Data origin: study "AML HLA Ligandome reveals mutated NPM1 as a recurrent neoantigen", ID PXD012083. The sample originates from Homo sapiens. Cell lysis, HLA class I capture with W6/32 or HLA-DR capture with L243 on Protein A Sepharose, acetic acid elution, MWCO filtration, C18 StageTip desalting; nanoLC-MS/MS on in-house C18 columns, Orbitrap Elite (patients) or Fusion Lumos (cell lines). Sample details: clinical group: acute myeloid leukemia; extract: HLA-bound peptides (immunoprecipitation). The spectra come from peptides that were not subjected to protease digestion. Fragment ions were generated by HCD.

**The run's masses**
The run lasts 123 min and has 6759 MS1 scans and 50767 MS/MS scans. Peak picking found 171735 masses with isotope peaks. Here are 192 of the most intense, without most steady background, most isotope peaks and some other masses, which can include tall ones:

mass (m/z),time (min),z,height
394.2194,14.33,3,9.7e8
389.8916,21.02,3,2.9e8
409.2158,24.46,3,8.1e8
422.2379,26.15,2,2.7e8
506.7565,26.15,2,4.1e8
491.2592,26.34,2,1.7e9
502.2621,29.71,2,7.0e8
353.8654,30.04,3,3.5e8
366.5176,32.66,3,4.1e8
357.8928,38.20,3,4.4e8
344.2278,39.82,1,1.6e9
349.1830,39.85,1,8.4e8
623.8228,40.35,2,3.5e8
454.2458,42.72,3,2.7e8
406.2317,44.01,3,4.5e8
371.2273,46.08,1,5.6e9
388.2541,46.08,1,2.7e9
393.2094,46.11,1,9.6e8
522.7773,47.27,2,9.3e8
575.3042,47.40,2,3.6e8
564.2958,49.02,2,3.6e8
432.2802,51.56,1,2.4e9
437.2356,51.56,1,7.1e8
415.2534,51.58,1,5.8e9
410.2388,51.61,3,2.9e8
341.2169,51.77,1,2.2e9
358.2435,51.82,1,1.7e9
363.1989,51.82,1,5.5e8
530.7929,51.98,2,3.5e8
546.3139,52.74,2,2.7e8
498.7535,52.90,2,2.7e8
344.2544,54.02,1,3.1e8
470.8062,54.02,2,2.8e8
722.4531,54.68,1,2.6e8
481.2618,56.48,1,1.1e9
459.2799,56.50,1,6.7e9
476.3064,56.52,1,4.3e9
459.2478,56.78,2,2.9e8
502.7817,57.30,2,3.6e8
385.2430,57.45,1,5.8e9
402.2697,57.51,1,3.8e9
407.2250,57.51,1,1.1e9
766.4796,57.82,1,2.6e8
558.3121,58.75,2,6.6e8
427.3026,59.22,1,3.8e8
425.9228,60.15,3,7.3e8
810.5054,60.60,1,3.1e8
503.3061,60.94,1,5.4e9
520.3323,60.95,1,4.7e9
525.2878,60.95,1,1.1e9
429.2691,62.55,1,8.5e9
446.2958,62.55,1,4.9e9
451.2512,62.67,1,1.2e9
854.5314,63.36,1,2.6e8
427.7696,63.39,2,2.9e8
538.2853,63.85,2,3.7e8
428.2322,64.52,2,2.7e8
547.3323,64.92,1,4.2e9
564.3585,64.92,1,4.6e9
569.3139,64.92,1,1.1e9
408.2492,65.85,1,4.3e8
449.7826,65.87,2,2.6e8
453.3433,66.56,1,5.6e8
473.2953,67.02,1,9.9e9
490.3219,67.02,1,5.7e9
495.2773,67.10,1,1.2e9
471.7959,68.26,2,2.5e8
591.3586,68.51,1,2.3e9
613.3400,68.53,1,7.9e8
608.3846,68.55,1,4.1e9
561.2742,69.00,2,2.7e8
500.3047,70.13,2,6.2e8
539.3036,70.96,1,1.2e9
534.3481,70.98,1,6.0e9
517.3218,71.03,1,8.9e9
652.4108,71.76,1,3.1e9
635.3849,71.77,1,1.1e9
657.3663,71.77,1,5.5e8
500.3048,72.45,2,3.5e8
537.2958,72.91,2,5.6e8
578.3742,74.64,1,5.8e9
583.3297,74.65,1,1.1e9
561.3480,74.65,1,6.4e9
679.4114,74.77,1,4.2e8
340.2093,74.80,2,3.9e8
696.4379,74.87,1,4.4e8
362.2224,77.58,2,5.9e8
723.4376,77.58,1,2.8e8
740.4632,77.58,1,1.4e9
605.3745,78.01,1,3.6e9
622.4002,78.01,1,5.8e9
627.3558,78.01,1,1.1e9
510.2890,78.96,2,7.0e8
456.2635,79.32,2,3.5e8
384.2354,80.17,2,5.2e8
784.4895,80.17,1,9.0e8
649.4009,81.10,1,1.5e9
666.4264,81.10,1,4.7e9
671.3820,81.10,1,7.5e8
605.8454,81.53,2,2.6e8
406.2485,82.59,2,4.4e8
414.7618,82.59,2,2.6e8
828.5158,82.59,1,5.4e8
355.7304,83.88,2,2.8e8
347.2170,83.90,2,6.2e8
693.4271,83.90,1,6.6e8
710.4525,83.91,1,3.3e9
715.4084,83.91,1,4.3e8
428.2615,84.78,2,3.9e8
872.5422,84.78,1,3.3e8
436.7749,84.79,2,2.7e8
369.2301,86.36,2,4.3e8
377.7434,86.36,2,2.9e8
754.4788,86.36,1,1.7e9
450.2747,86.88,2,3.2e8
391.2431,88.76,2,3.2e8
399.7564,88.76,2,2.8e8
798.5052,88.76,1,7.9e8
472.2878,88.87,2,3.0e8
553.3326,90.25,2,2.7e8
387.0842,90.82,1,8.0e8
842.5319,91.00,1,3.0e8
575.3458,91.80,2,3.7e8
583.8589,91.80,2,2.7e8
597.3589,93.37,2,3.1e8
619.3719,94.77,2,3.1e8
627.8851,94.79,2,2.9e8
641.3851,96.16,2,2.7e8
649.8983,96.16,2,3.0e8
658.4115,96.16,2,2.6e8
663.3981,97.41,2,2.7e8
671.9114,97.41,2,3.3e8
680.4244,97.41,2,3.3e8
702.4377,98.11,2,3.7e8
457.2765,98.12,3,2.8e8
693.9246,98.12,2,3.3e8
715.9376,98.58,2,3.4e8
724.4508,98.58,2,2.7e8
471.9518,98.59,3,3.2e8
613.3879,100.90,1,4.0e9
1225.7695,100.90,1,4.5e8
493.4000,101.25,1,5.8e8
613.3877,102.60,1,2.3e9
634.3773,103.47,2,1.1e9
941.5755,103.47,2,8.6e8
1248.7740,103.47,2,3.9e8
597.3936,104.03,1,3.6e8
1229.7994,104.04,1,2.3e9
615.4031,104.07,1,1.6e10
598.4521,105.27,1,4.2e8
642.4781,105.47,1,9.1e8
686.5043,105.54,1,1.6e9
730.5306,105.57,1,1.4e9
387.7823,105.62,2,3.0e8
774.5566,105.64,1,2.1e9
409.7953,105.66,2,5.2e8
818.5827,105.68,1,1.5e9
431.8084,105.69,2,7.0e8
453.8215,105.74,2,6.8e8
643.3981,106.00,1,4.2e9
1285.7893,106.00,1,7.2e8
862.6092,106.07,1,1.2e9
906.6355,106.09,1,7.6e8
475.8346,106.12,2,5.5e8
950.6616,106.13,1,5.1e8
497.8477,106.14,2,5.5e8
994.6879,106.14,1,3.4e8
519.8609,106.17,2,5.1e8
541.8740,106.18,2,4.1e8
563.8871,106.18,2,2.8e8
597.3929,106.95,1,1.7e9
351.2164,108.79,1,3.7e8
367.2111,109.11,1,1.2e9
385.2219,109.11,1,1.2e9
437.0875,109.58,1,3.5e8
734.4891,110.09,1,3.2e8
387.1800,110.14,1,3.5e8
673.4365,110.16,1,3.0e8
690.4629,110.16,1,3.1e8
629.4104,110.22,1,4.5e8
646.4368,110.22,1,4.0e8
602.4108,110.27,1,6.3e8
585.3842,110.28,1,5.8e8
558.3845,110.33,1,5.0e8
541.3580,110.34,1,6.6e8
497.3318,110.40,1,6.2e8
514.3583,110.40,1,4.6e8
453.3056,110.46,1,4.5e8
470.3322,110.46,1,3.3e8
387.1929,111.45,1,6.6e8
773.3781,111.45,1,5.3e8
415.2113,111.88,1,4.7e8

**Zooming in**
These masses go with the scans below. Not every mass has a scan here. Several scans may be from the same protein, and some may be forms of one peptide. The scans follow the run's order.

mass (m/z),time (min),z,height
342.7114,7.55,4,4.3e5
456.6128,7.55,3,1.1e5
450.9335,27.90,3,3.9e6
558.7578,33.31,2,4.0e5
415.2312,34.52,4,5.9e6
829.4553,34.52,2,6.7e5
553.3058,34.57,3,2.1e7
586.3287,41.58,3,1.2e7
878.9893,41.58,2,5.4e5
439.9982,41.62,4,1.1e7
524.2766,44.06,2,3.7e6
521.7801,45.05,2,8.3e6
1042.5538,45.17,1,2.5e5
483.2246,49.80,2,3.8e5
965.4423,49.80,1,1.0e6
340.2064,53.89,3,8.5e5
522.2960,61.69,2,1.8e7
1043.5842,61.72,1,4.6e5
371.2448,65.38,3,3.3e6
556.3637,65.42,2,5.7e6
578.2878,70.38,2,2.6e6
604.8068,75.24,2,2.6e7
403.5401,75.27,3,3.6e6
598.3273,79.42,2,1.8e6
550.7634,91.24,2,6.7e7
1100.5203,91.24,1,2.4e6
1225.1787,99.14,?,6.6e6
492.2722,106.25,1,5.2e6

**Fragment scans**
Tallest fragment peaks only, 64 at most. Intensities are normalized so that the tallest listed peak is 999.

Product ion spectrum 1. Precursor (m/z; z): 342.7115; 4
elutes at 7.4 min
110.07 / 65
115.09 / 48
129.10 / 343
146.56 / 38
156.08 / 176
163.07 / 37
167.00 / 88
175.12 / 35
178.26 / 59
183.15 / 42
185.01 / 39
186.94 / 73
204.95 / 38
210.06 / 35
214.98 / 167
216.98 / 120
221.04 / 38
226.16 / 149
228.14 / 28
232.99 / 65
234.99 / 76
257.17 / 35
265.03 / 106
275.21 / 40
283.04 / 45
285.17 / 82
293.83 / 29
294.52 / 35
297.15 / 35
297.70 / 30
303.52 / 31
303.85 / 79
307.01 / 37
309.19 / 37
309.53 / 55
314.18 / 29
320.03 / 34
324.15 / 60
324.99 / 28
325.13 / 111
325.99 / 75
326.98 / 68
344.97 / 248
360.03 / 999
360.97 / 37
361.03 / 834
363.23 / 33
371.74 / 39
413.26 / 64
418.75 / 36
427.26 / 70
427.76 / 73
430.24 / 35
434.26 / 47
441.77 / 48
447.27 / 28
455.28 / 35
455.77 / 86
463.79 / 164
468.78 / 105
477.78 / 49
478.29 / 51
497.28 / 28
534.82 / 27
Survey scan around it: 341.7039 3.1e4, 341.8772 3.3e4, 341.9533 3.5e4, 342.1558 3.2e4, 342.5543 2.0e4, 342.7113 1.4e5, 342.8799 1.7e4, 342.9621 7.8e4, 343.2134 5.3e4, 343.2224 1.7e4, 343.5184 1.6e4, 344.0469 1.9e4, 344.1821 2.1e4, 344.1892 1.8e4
Proposed peptide: RAGKVRGQTPKVA (good)
Marked peaks: 228.14 (b2), 257.17 (a3), 285.17 (b3), 363.23 (b7^2+), 413.26 (b4), 418.75 (b8-17^2+), 427.26 (b8^2+), 427.76 (b8^2+ isotope), 468.78 (b9-18^2+), 477.78 (b9^2+), 478.29 (y9^2+)

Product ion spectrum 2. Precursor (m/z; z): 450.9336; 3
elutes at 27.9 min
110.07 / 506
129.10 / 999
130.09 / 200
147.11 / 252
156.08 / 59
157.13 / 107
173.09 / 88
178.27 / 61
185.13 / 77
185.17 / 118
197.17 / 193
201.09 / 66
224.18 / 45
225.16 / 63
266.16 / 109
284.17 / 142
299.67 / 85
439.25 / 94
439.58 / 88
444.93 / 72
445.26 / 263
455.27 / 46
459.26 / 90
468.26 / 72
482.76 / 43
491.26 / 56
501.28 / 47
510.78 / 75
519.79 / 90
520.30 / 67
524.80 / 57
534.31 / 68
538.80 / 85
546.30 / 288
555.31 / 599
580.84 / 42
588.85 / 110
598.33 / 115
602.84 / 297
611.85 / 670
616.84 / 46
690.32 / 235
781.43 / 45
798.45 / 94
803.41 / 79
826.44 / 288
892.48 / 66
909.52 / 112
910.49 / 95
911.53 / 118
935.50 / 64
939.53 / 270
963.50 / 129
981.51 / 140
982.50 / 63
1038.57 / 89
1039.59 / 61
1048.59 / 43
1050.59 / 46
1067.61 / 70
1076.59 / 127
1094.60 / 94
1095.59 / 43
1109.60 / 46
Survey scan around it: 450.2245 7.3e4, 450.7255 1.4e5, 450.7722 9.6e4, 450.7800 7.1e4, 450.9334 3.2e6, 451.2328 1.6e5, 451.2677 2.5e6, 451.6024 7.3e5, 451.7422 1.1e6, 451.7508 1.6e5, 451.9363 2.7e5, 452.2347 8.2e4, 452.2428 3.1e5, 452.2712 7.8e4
Proposed peptide: KLAEAERVGLHK (firm)
Marked peaks: 110.07 (immonium H), 129.10 (y1-18), 130.09 (y1-17), 147.11 (y1), 157.13 (int. LA-28), 173.09 (int. AE-28), 185.13 (int. LA), 201.09 (int. AE), 224.18 (b2-18), 225.16 (b2-17), 266.16 (y2-18), 284.17 (y2), 444.93 (prec-18^3+), 445.26 (prec-17^3+), 455.27 (y8^2+), 510.78 (y9-18^2+), 519.79 (y9^2+), 534.31 (b10^2+), 546.30 (y10-18^2+), 555.31 (y10^2+), 602.84 (b11^2+), 611.85 (y11^2+), 781.43 (b7-17), 798.45 (b7), 909.52 (y8), 1038.57 (y9), 1050.59 (b10-17), 1109.60 (y10)

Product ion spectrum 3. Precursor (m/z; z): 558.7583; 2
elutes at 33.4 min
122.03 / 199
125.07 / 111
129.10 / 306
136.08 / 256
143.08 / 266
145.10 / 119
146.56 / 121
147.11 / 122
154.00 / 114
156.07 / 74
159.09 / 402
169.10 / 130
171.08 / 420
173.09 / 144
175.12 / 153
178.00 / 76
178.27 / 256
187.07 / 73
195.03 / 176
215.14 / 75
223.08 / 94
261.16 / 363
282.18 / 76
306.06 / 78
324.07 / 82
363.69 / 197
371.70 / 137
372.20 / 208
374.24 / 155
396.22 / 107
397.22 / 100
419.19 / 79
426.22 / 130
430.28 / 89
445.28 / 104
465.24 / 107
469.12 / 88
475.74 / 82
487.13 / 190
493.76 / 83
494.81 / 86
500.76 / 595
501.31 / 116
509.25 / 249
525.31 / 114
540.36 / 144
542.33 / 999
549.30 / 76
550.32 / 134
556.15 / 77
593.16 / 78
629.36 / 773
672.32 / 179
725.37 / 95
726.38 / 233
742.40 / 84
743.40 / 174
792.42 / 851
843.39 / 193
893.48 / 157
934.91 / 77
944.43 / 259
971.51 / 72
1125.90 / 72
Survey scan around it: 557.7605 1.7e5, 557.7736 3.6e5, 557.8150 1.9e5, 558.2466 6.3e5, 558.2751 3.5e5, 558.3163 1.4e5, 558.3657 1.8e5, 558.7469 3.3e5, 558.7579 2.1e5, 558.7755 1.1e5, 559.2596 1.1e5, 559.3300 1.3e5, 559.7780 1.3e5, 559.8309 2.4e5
Proposed peptide: TATGNYGNYR (good)
Marked peaks: 136.08 (immonium Y), 145.10 (a2), 173.09 (b2), 175.12 (y1), 509.25 (y4), 672.32 (y5), 843.39 (y7), 944.43 (y8)

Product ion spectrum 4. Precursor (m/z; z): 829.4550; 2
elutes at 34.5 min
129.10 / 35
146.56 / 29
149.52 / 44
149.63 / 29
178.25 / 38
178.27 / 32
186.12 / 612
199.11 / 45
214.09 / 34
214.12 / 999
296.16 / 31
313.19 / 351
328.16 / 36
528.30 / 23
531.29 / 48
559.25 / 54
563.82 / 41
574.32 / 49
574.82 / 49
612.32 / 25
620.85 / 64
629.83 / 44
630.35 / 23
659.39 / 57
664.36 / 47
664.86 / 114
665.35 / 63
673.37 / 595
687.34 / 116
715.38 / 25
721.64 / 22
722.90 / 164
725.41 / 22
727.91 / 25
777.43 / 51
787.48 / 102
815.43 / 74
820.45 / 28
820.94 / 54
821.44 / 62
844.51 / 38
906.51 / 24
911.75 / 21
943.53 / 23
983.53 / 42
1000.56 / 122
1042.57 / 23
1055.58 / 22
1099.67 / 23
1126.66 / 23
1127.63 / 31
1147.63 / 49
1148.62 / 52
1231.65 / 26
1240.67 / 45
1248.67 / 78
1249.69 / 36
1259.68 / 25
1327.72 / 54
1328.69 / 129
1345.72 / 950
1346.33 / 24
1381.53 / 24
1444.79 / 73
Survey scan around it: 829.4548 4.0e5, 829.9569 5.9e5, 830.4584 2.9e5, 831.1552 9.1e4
Proposed peptide: NVVPTFGKKKGPNANS (firm)
Marked peaks: 186.12 (a2), 199.11 (int. PT), 214.12 (b2), 296.16 (b3-17), 313.19 (b3), 531.29 (int. PTFGK), 559.25 (y6), 574.32 (y11^2+), 574.82 (y11^2+ isotope), 659.39 (int. PTFGKK), 664.36 (y13-18^2+), 664.86 (y13-17^2+), 673.37 (y13^2+), 687.34 (y7), 715.38 (b7), 722.90 (y14^2+), 815.43 (y8), 820.45 (prec-18^2+), 820.94 (prec-17^2+), 821.44 (prec-17^2+ isotope), 943.53 (y9), 983.53 (y10-17), 1000.56 (y10), 1099.67 (b10), 1147.63 (y11), 1231.65 (y12-17), 1248.67 (y12), 1327.72 (y13-18), 1328.69 (y13-17), 1345.72 (y13), 1444.79 (y14)

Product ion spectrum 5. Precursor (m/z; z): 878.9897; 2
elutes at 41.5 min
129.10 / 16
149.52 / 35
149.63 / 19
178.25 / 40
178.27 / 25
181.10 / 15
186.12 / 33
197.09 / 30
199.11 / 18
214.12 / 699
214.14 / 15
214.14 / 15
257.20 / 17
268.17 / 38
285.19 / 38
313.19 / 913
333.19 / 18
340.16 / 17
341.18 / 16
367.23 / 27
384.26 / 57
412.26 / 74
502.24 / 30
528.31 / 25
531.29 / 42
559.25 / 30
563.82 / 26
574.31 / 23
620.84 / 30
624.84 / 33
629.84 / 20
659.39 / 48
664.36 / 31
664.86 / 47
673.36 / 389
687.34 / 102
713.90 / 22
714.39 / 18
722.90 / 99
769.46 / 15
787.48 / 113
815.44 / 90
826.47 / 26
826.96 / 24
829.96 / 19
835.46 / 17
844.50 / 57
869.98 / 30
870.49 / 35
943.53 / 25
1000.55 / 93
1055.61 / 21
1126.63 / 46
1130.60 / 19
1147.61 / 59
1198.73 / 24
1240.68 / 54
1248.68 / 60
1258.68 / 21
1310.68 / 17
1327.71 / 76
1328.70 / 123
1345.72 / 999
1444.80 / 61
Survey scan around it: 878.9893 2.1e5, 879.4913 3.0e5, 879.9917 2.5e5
Compared with scan 4, this peptide measures about 99.07 Da heavier. Recurring here: that scan's y10, y11, y11^2+, y12, y13, y13^2+, y14 and y14^2+. Shifted by that mass: that scan's b2 to 313.19 (b3 here), b3 to 412.26 (b4 here), b10 to 1198.73 (b11 here).
Proposed peptide: VNVVPTFGKKKGPNANS (firm)
Marked peaks: 181.10 (int. PT-18), 186.12 (a2), 197.09 (b2-17), 199.11 (int. PT), 214.12 (b2), 257.20 (int. KK), 285.19 (a3), 313.19 (b3), 333.19 (int. FGK), 340.16 (int. GPNA), 384.26 (a4), 412.26 (b4), 531.29 (int. PTFGK), 559.25 (y6), 574.31 (y11^2+), 624.84 (y12^2+), 659.39 (int. PTFGKK), 664.36 (y13-18^2+), 664.86 (y13-17^2+), 673.36 (y13^2+), 687.34 (y7), 713.90 (y14-18^2+), 714.39 (y14-17^2+), 722.90 (y14^2+), 815.44 (y8), 826.47 (b16^2+), 869.98 (prec-18^2+), 870.49 (prec-18^2+ isotope), 943.53 (y9), 1000.55 (y10), 1130.60 (y11-17), 1147.61 (y11), 1198.73 (b11), 1248.68 (y12), 1327.71 (y13-18), 1328.70 (y13-17), 1345.72 (y13), 1444.80 (y14)

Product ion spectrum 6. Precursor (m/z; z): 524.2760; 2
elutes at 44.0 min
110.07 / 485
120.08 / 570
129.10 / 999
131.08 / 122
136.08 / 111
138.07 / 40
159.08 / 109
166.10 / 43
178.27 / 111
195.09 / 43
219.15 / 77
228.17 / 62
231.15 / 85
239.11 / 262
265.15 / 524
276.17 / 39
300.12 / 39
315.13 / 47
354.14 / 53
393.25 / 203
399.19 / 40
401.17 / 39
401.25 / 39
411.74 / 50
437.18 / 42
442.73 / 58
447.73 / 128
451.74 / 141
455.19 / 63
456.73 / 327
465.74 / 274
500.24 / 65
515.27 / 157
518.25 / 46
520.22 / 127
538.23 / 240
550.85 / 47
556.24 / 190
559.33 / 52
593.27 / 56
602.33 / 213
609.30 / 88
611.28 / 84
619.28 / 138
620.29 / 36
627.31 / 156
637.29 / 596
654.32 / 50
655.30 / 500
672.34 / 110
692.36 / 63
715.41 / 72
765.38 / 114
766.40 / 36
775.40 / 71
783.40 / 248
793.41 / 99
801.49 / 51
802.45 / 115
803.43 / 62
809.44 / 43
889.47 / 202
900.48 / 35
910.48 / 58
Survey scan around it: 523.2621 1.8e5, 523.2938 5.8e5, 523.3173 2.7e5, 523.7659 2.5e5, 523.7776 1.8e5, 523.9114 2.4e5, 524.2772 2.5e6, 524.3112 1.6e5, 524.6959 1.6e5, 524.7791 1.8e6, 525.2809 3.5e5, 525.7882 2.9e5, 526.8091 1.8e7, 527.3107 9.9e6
Proposed peptide: HTDTTVKFV (firm)
Marked peaks: 110.07 (immonium H), 120.08 (immonium F), 228.17 (int. VK), 239.11 (b2), 265.15 (y2), 276.17 (int. KF), 354.14 (b3), 393.25 (y3), 437.18 (b4-18), 455.19 (b4), 456.73 (b8-18^2+), 465.74 (b8^2+), 515.27 (prec-18^2+), 538.23 (b5-18), 556.24 (b5), 627.31 (a6), 637.29 (b6-18), 655.30 (b6), 765.38 (b7-18), 783.40 (b7), 809.44 (y7), 910.48 (y8)

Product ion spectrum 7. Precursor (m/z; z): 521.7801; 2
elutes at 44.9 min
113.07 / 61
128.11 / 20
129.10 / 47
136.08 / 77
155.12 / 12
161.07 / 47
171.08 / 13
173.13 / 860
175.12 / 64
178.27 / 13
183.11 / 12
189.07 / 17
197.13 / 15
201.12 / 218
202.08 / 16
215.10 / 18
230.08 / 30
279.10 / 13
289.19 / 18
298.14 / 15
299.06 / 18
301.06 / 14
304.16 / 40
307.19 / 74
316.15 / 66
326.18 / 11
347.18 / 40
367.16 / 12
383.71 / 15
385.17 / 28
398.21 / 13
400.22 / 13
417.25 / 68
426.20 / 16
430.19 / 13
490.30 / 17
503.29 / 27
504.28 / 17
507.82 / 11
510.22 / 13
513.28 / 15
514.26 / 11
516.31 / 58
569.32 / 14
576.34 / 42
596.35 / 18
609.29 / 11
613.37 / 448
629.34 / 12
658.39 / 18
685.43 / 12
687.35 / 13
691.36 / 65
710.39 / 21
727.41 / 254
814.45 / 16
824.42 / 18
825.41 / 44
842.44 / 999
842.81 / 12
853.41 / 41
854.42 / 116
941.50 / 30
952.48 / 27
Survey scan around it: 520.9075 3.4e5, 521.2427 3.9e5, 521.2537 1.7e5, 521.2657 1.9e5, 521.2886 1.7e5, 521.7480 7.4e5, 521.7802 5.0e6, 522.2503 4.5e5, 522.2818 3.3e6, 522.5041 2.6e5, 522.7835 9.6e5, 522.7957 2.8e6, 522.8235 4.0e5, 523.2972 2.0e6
Proposed peptide: TVDNPVLER (firm)
Marked peaks: 173.13 (a2), 175.12 (y1), 183.11 (b2-18), 197.13 (int. PV), 201.12 (b2), 202.08 (int. DN-28), 215.10 (int. VD), 230.08 (int. DN), 298.14 (b3-18), 304.16 (y2), 307.19 (y5^2+), 316.15 (b3), 400.22 (y3-17), 417.25 (y3), 426.20 (int. VDNP), 430.19 (b4), 510.22 (b5-17), 516.31 (y4), 596.35 (y5-17), 609.29 (b6-17), 613.37 (y5), 710.39 (y6-17), 727.41 (y6), 824.42 (y7-18), 825.41 (y7-17), 842.44 (y7), 941.50 (y8)

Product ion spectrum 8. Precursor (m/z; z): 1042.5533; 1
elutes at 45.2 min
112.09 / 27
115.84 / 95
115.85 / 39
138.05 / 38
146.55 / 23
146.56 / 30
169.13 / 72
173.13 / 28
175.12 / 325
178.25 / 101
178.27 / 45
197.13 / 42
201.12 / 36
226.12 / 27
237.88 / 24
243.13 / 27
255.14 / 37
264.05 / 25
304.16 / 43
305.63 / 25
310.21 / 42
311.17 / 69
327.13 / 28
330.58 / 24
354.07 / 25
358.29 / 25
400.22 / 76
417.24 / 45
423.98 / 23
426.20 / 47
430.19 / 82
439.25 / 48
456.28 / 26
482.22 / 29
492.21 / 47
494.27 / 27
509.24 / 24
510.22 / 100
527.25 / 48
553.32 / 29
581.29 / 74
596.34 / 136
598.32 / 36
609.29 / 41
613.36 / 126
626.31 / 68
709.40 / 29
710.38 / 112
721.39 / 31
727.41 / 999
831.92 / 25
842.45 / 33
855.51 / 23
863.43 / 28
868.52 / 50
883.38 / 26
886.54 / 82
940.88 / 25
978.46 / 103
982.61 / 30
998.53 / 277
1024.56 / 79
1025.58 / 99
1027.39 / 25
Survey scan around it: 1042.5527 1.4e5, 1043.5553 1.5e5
Same neutral mass as scan 7, in a different charge state and at about the same time. The peaks in common include scan 7's b2, b4, y1, y2, y3, y5 and y6.
Proposed peptide: TVDNPVLER (firm)
Marked peaks: 112.09 (immonium R-17), 169.13 (int. PV-28), 173.13 (a2), 175.12 (y1), 197.13 (int. PV), 201.12 (b2), 243.13 (int. LE), 304.16 (y2), 310.21 (int. PVL), 311.17 (int. NPV), 327.13 (int. DNP), 417.24 (y3), 426.20 (int. VDNP), 430.19 (b4), 439.25 (int. PVLE), 509.24 (b5-18), 510.22 (b5-17), 527.25 (b5), 596.34 (y5-17), 598.32 (a6), 609.29 (b6-17), 613.36 (y5), 626.31 (b6), 709.40 (y6-18), 710.38 (y6-17), 721.39 (b7-18), 727.41 (y6)

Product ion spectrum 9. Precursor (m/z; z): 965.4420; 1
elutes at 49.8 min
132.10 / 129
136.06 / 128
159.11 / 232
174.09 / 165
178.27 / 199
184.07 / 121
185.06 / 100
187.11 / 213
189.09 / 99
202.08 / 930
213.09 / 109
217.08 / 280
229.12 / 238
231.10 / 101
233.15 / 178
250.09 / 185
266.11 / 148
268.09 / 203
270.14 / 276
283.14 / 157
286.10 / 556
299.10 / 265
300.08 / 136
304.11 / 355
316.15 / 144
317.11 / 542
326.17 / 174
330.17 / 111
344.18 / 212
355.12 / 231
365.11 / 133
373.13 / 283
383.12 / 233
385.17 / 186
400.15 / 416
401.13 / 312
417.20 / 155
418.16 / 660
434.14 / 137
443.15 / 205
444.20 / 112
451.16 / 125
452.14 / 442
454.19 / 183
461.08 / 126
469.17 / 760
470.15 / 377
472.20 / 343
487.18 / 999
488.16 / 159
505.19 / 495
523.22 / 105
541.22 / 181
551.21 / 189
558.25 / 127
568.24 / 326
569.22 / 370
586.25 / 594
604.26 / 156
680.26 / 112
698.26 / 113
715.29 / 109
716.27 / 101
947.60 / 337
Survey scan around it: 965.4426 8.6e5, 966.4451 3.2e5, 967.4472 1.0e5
Proposed peptide: NSDTSVETL (firm)
Marked peaks: 132.10 (y1), 174.09 (a2), 202.08 (b2), 233.15 (y2), 286.10 (int. SDT-18), 304.11 (int. SDT), 316.15 (int. SVE), 317.11 (b3), 330.17 (int. VET), 344.18 (y3-18), 400.15 (b4-18), 401.13 (b4-17), 417.20 (int. TSVE), 418.16 (b4), 487.18 (b5-18), 488.16 (b5-17), 505.19 (b5), 586.25 (b6-18), 604.26 (b6), 715.29 (b7-18), 716.27 (b7-17)

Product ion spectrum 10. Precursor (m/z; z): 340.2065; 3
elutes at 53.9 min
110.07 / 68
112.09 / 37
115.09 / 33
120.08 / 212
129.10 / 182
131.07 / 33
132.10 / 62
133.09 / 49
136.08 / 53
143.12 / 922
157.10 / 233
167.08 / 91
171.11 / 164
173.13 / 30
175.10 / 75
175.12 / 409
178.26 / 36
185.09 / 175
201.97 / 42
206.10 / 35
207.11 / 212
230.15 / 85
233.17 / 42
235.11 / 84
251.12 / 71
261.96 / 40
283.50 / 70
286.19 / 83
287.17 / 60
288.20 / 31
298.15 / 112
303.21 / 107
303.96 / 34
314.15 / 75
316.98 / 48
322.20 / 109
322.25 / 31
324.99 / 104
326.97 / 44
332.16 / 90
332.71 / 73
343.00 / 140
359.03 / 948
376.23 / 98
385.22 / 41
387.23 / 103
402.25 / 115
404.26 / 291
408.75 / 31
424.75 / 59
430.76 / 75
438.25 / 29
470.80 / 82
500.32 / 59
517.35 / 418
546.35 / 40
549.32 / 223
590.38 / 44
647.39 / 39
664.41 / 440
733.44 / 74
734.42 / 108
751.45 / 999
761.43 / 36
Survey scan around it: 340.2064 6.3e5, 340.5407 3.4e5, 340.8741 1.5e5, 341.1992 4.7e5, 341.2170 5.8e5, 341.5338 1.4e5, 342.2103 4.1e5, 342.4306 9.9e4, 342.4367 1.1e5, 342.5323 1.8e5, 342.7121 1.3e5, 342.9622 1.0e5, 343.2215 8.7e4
Proposed peptide: AVPSFLTKR (firm)
Marked peaks: 112.09 (immonium R-17), 120.08 (immonium F), 143.12 (a2), 157.10 (int. PS-28), 167.08 (int. PS-18), 171.11 (b2), 175.12 (y1), 185.09 (int. PS), 207.11 (int. SF-28), 230.15 (int. TK), 235.11 (int. SF), 283.50 (y7^3+), 286.19 (y2-17), 303.21 (y2), 314.15 (int. PSF-18), 332.16 (int. PSF), 332.71 (y5^2+), 376.23 (y6^2+), 387.23 (y3-17), 404.26 (y3), 424.75 (y7^2+), 500.32 (y4-17), 517.35 (y4), 647.39 (y5-17), 664.41 (y5), 733.44 (y6-18), 734.42 (y6-17), 751.45 (y6)

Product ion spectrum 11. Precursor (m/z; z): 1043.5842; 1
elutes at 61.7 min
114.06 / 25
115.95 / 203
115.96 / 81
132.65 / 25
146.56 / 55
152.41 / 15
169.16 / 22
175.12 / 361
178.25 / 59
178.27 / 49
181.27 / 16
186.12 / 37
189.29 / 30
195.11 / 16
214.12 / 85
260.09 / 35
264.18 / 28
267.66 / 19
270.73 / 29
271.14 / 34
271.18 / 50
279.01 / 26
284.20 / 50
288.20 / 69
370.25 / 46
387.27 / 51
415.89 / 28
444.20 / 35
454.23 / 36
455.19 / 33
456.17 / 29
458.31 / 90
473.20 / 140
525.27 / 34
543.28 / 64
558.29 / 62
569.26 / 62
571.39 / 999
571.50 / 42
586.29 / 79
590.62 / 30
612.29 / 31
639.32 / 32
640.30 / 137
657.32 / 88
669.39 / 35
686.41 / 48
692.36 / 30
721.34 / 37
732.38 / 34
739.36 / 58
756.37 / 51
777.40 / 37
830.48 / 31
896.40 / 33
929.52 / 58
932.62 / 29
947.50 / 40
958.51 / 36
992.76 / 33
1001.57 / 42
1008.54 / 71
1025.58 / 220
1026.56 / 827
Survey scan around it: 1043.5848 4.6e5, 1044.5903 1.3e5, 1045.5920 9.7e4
Proposed peptide: NVGSDIAVLR (firm)
Marked peaks: 175.12 (y1), 186.12 (a2), 214.12 (b2), 260.09 (int. GSD), 271.14 (b3), 284.20 (int. IAV), 288.20 (y2), 387.27 (y3), 455.19 (b5-18), 456.17 (b5-17), 458.31 (y4), 473.20 (b5), 558.29 (a6), 569.26 (b6-17), 571.39 (y5), 586.29 (b6), 639.32 (b7-18), 640.30 (b7-17), 657.32 (b7), 669.39 (y6-17), 686.41 (y6), 739.36 (b8-17), 830.48 (y8), 1025.58 (prec-18), 1026.56 (prec-17)

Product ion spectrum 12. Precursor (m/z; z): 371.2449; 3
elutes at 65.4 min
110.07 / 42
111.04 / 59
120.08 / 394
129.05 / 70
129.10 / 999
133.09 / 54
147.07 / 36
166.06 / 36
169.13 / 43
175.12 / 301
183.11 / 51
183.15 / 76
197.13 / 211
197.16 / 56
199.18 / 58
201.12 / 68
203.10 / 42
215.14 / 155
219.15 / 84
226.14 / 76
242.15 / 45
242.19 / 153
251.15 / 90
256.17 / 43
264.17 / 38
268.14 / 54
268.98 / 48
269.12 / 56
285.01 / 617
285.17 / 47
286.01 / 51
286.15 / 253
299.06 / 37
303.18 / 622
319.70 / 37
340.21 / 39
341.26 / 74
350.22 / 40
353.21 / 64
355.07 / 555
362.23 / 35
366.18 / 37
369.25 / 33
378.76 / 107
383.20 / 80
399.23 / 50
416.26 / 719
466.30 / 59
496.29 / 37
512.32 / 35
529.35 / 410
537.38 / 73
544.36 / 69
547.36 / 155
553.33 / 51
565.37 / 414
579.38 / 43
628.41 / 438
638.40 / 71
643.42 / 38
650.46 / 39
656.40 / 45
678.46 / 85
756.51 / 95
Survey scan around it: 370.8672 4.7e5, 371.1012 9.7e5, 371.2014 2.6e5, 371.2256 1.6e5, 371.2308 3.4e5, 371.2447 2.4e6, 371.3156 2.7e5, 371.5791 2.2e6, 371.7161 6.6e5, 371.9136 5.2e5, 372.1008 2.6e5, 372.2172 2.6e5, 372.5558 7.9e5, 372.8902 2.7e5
Proposed peptide: ELIKVLIQR (firm)
Marked peaks: 175.12 (y1), 215.14 (a2), 242.15 (int. IQ), 242.19 (int. IK), 285.17 (y2-18), 286.15 (y2-17), 303.18 (y2), 341.26 (int. IKV), 378.76 (y6^2+), 399.23 (y3-17), 416.26 (y3), 466.30 (b4-18), 512.32 (y4-17), 529.35 (y4), 565.37 (b5-18), 628.41 (y5), 678.46 (b6-18), 756.51 (y6)

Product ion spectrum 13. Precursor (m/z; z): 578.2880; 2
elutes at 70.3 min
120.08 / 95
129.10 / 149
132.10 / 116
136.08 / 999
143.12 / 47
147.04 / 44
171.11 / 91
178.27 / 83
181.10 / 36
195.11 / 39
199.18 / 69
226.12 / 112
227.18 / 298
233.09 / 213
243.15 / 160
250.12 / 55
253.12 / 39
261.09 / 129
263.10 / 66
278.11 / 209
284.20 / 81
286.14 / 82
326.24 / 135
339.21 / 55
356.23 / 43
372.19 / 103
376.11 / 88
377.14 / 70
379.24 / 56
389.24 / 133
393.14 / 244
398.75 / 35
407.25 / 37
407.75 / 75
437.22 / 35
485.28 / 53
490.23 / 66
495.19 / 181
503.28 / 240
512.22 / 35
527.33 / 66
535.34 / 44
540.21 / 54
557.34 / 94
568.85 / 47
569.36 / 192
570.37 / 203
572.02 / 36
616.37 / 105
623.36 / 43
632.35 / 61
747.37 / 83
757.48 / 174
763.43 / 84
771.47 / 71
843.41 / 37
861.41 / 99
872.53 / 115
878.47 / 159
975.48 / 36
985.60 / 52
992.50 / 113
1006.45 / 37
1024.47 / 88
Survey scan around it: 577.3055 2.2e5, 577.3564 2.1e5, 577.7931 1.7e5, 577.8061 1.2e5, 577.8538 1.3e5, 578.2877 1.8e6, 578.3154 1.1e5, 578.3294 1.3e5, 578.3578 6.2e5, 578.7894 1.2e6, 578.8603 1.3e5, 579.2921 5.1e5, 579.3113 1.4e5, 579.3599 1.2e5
Proposed peptide: YNDFINKEL (firm)
Marked peaks: 120.08 (immonium F), 132.10 (y1), 136.08 (immonium Y), 243.15 (int. NK), 250.12 (a2), 261.09 (b2-17), 263.10 (int. DF), 278.11 (b2), 356.23 (int. INK), 372.19 (int. NKE), 376.11 (b3-17), 377.14 (int. NDF), 389.24 (y3), 393.14 (b3), 490.23 (int. NDFI), 503.28 (y4), 512.22 (a4), 540.21 (b4), 616.37 (y5), 763.43 (y6), 878.47 (y7), 975.48 (y8-17), 992.50 (y8), 1024.47 (b8)

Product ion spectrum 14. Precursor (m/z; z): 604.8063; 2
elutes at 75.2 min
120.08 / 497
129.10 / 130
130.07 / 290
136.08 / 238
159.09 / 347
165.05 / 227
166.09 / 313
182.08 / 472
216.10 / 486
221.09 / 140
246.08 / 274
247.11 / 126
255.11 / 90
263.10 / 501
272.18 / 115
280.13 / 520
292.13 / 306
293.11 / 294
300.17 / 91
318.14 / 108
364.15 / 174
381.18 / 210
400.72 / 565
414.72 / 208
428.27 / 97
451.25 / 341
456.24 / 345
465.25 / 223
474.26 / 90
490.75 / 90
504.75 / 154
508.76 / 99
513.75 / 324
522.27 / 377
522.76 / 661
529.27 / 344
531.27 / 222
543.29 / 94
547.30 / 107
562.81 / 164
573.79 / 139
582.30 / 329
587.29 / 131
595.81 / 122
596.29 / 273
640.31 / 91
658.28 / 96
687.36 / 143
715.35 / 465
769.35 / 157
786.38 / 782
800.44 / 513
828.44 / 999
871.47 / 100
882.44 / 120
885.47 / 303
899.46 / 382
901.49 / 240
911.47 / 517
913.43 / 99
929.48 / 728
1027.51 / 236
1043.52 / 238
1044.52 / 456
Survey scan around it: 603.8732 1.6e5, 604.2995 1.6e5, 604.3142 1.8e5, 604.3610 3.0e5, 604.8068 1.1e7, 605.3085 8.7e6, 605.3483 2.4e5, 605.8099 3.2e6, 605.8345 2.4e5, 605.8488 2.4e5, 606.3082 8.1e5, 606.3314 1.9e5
Proposed peptide: DRKEWLTNF (firm)
Marked peaks: 120.08 (immonium F), 159.09 (immonium W), 166.09 (y1), 216.10 (int. TN), 255.11 (b2-17), 263.10 (y2-17), 272.18 (int. WL-28), 280.13 (y2), 300.17 (int. WL), 364.15 (y3-17), 381.18 (y3), 414.72 (b6^2+), 456.24 (b7-18^2+), 465.25 (b7^2+), 513.75 (b8-17^2+), 522.27 (b8^2+), 529.27 (b4), 547.30 (y8^2+), 595.81 (prec-18^2+), 687.36 (a5), 715.35 (b5), 800.44 (a6), 828.44 (b6), 901.49 (a7), 911.47 (b7-18), 929.48 (b7), 1043.52 (b8)

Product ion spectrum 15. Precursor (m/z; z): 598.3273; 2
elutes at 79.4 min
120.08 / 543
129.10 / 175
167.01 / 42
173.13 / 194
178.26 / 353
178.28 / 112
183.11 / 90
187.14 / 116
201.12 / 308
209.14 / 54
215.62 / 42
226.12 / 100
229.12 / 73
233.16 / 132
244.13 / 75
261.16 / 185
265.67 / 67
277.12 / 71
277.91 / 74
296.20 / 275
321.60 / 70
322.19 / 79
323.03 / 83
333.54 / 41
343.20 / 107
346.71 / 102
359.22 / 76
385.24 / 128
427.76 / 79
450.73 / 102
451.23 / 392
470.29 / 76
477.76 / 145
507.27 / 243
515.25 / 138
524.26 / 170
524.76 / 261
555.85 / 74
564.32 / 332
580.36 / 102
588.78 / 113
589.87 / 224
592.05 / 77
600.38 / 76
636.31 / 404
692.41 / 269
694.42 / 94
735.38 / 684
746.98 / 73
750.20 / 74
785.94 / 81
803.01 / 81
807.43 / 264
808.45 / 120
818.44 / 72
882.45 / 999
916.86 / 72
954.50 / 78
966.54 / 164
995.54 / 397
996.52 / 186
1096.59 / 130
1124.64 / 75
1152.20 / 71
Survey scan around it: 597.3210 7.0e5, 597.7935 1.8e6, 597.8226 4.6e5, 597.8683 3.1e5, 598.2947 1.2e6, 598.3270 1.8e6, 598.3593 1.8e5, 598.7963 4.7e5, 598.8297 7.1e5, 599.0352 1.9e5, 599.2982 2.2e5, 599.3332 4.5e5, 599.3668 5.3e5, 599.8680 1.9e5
Proposed peptide: VTIFVEGQRF (firm)
Marked peaks: 120.08 (immonium F), 173.13 (a2), 183.11 (b2-18), 201.12 (b2), 229.12 (int. VE), 233.16 (int. IF-28), 261.16 (int. IF), 296.20 (b3-18), 322.19 (y2), 507.27 (y4), 636.31 (y5), 735.38 (y6), 882.45 (y7), 995.54 (y8), 1096.59 (y9)

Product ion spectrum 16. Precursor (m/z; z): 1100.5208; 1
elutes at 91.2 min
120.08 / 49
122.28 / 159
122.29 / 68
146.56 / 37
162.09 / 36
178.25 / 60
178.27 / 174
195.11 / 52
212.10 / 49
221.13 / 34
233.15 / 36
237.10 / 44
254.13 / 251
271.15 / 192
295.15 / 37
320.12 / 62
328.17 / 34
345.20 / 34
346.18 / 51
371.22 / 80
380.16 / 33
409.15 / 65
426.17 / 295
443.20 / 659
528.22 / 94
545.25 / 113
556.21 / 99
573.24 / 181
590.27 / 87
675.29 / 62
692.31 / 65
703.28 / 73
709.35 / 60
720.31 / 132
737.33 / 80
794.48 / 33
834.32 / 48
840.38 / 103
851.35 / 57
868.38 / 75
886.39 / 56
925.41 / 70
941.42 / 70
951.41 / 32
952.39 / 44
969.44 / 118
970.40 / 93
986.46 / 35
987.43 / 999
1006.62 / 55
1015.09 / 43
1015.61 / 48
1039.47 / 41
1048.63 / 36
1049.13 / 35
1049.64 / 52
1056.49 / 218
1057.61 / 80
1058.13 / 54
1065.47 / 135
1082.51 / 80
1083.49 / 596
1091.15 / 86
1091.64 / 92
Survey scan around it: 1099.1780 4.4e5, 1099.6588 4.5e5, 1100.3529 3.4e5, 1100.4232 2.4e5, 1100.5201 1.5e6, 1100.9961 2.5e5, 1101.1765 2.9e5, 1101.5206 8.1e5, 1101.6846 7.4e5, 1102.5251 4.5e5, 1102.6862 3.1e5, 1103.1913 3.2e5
Proposed peptide: NRGDFFMTL (firm)
Marked peaks: 120.08 (immonium F), 233.15 (y2), 271.15 (b2), 320.12 (int. GDF), 328.17 (b3), 346.18 (y3-18), 380.16 (int. FMT), 426.17 (b4-17), 443.20 (b4), 573.24 (b5-17), 590.27 (b5), 720.31 (b6-17), 737.33 (b6), 840.38 (a7), 851.35 (b7-17), 868.38 (b7), 951.41 (b8-18), 952.39 (b8-17), 969.44 (b8), 1082.51 (prec-18), 1083.49 (prec-17)

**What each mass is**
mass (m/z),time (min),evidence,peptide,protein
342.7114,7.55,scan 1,RAGKVRGQTPKVA,FAU
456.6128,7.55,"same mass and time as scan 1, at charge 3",RAGKVRGQTPKVA,FAU
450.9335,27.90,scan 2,KLAEAERVGLHK,TOP2A
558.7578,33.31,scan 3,TATGNYGNYR,RASGRP2
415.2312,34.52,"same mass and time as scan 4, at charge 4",NVVPTFGKKKGPNANS,FAU
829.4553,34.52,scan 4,NVVPTFGKKKGPNANS,FAU
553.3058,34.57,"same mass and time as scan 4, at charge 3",NVVPTFGKKKGPNANS,FAU
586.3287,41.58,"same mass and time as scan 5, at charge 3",VNVVPTFGKKKGPNANS,FAU
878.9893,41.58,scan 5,VNVVPTFGKKKGPNANS,FAU
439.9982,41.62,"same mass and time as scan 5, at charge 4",VNVVPTFGKKKGPNANS,FAU
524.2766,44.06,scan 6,HTDTTVKFV,TOP2A (or a close relative)
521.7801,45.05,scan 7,TVDNPVLER,RASGRP2
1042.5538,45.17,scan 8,TVDNPVLER,RASGRP2
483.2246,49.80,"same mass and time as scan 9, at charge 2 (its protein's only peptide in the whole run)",NSDTSVETL,ARHGAP15 (rests on one peptide)
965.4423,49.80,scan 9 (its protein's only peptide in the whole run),NSDTSVETL,ARHGAP15 (rests on one peptide)
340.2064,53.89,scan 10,AVPSFLTKR,FYTTD1
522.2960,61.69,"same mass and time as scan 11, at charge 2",NVGSDIAVLR,ATF6
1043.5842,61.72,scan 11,NVGSDIAVLR,ATF6
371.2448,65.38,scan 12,ELIKVLIQR,TOP2A
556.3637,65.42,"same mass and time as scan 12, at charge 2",ELIKVLIQR,TOP2A
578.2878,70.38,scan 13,YNDFINKEL,TOP2A (or a close relative)
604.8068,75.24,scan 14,DRKEWLTNF,TOP2A (or a close relative)
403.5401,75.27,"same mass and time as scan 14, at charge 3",DRKEWLTNF,TOP2A (or a close relative)
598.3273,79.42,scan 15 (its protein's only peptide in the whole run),VTIFVEGQRF,BACH1 (rests on one peptide)
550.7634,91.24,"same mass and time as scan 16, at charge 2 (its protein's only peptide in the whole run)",NRGDFFMTL,VPS16 (rests on one peptide)
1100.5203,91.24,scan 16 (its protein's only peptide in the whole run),NRGDFFMTL,VPS16 (rests on one peptide)
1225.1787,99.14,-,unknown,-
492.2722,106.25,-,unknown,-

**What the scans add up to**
- Scans 1, 4 and 5: 3 peptides of Ubiquitin-like FUBI-ribosomal protein eS30 fusion protein (FAU, P62861). These scans cover residues 82-94 and 117-133 of its 133 residues.
- Scans 2, 6, 12, 13 and 14: 5 peptides of DNA topoisomerase 2-alpha (TOP2A, P11388). These scans cover residues 660-668, 695-703, 961-969, 976-987 and 1072-1080 of its 1531 residues. 3 of the peptides could also come from a close relative.
- Scans 3, 7 and 8: 2 peptides of RAS guanyl-releasing protein 2 (RASGRP2, Q7LDG7). These scans cover residues 187-195 and 281-290 of its 609 residues.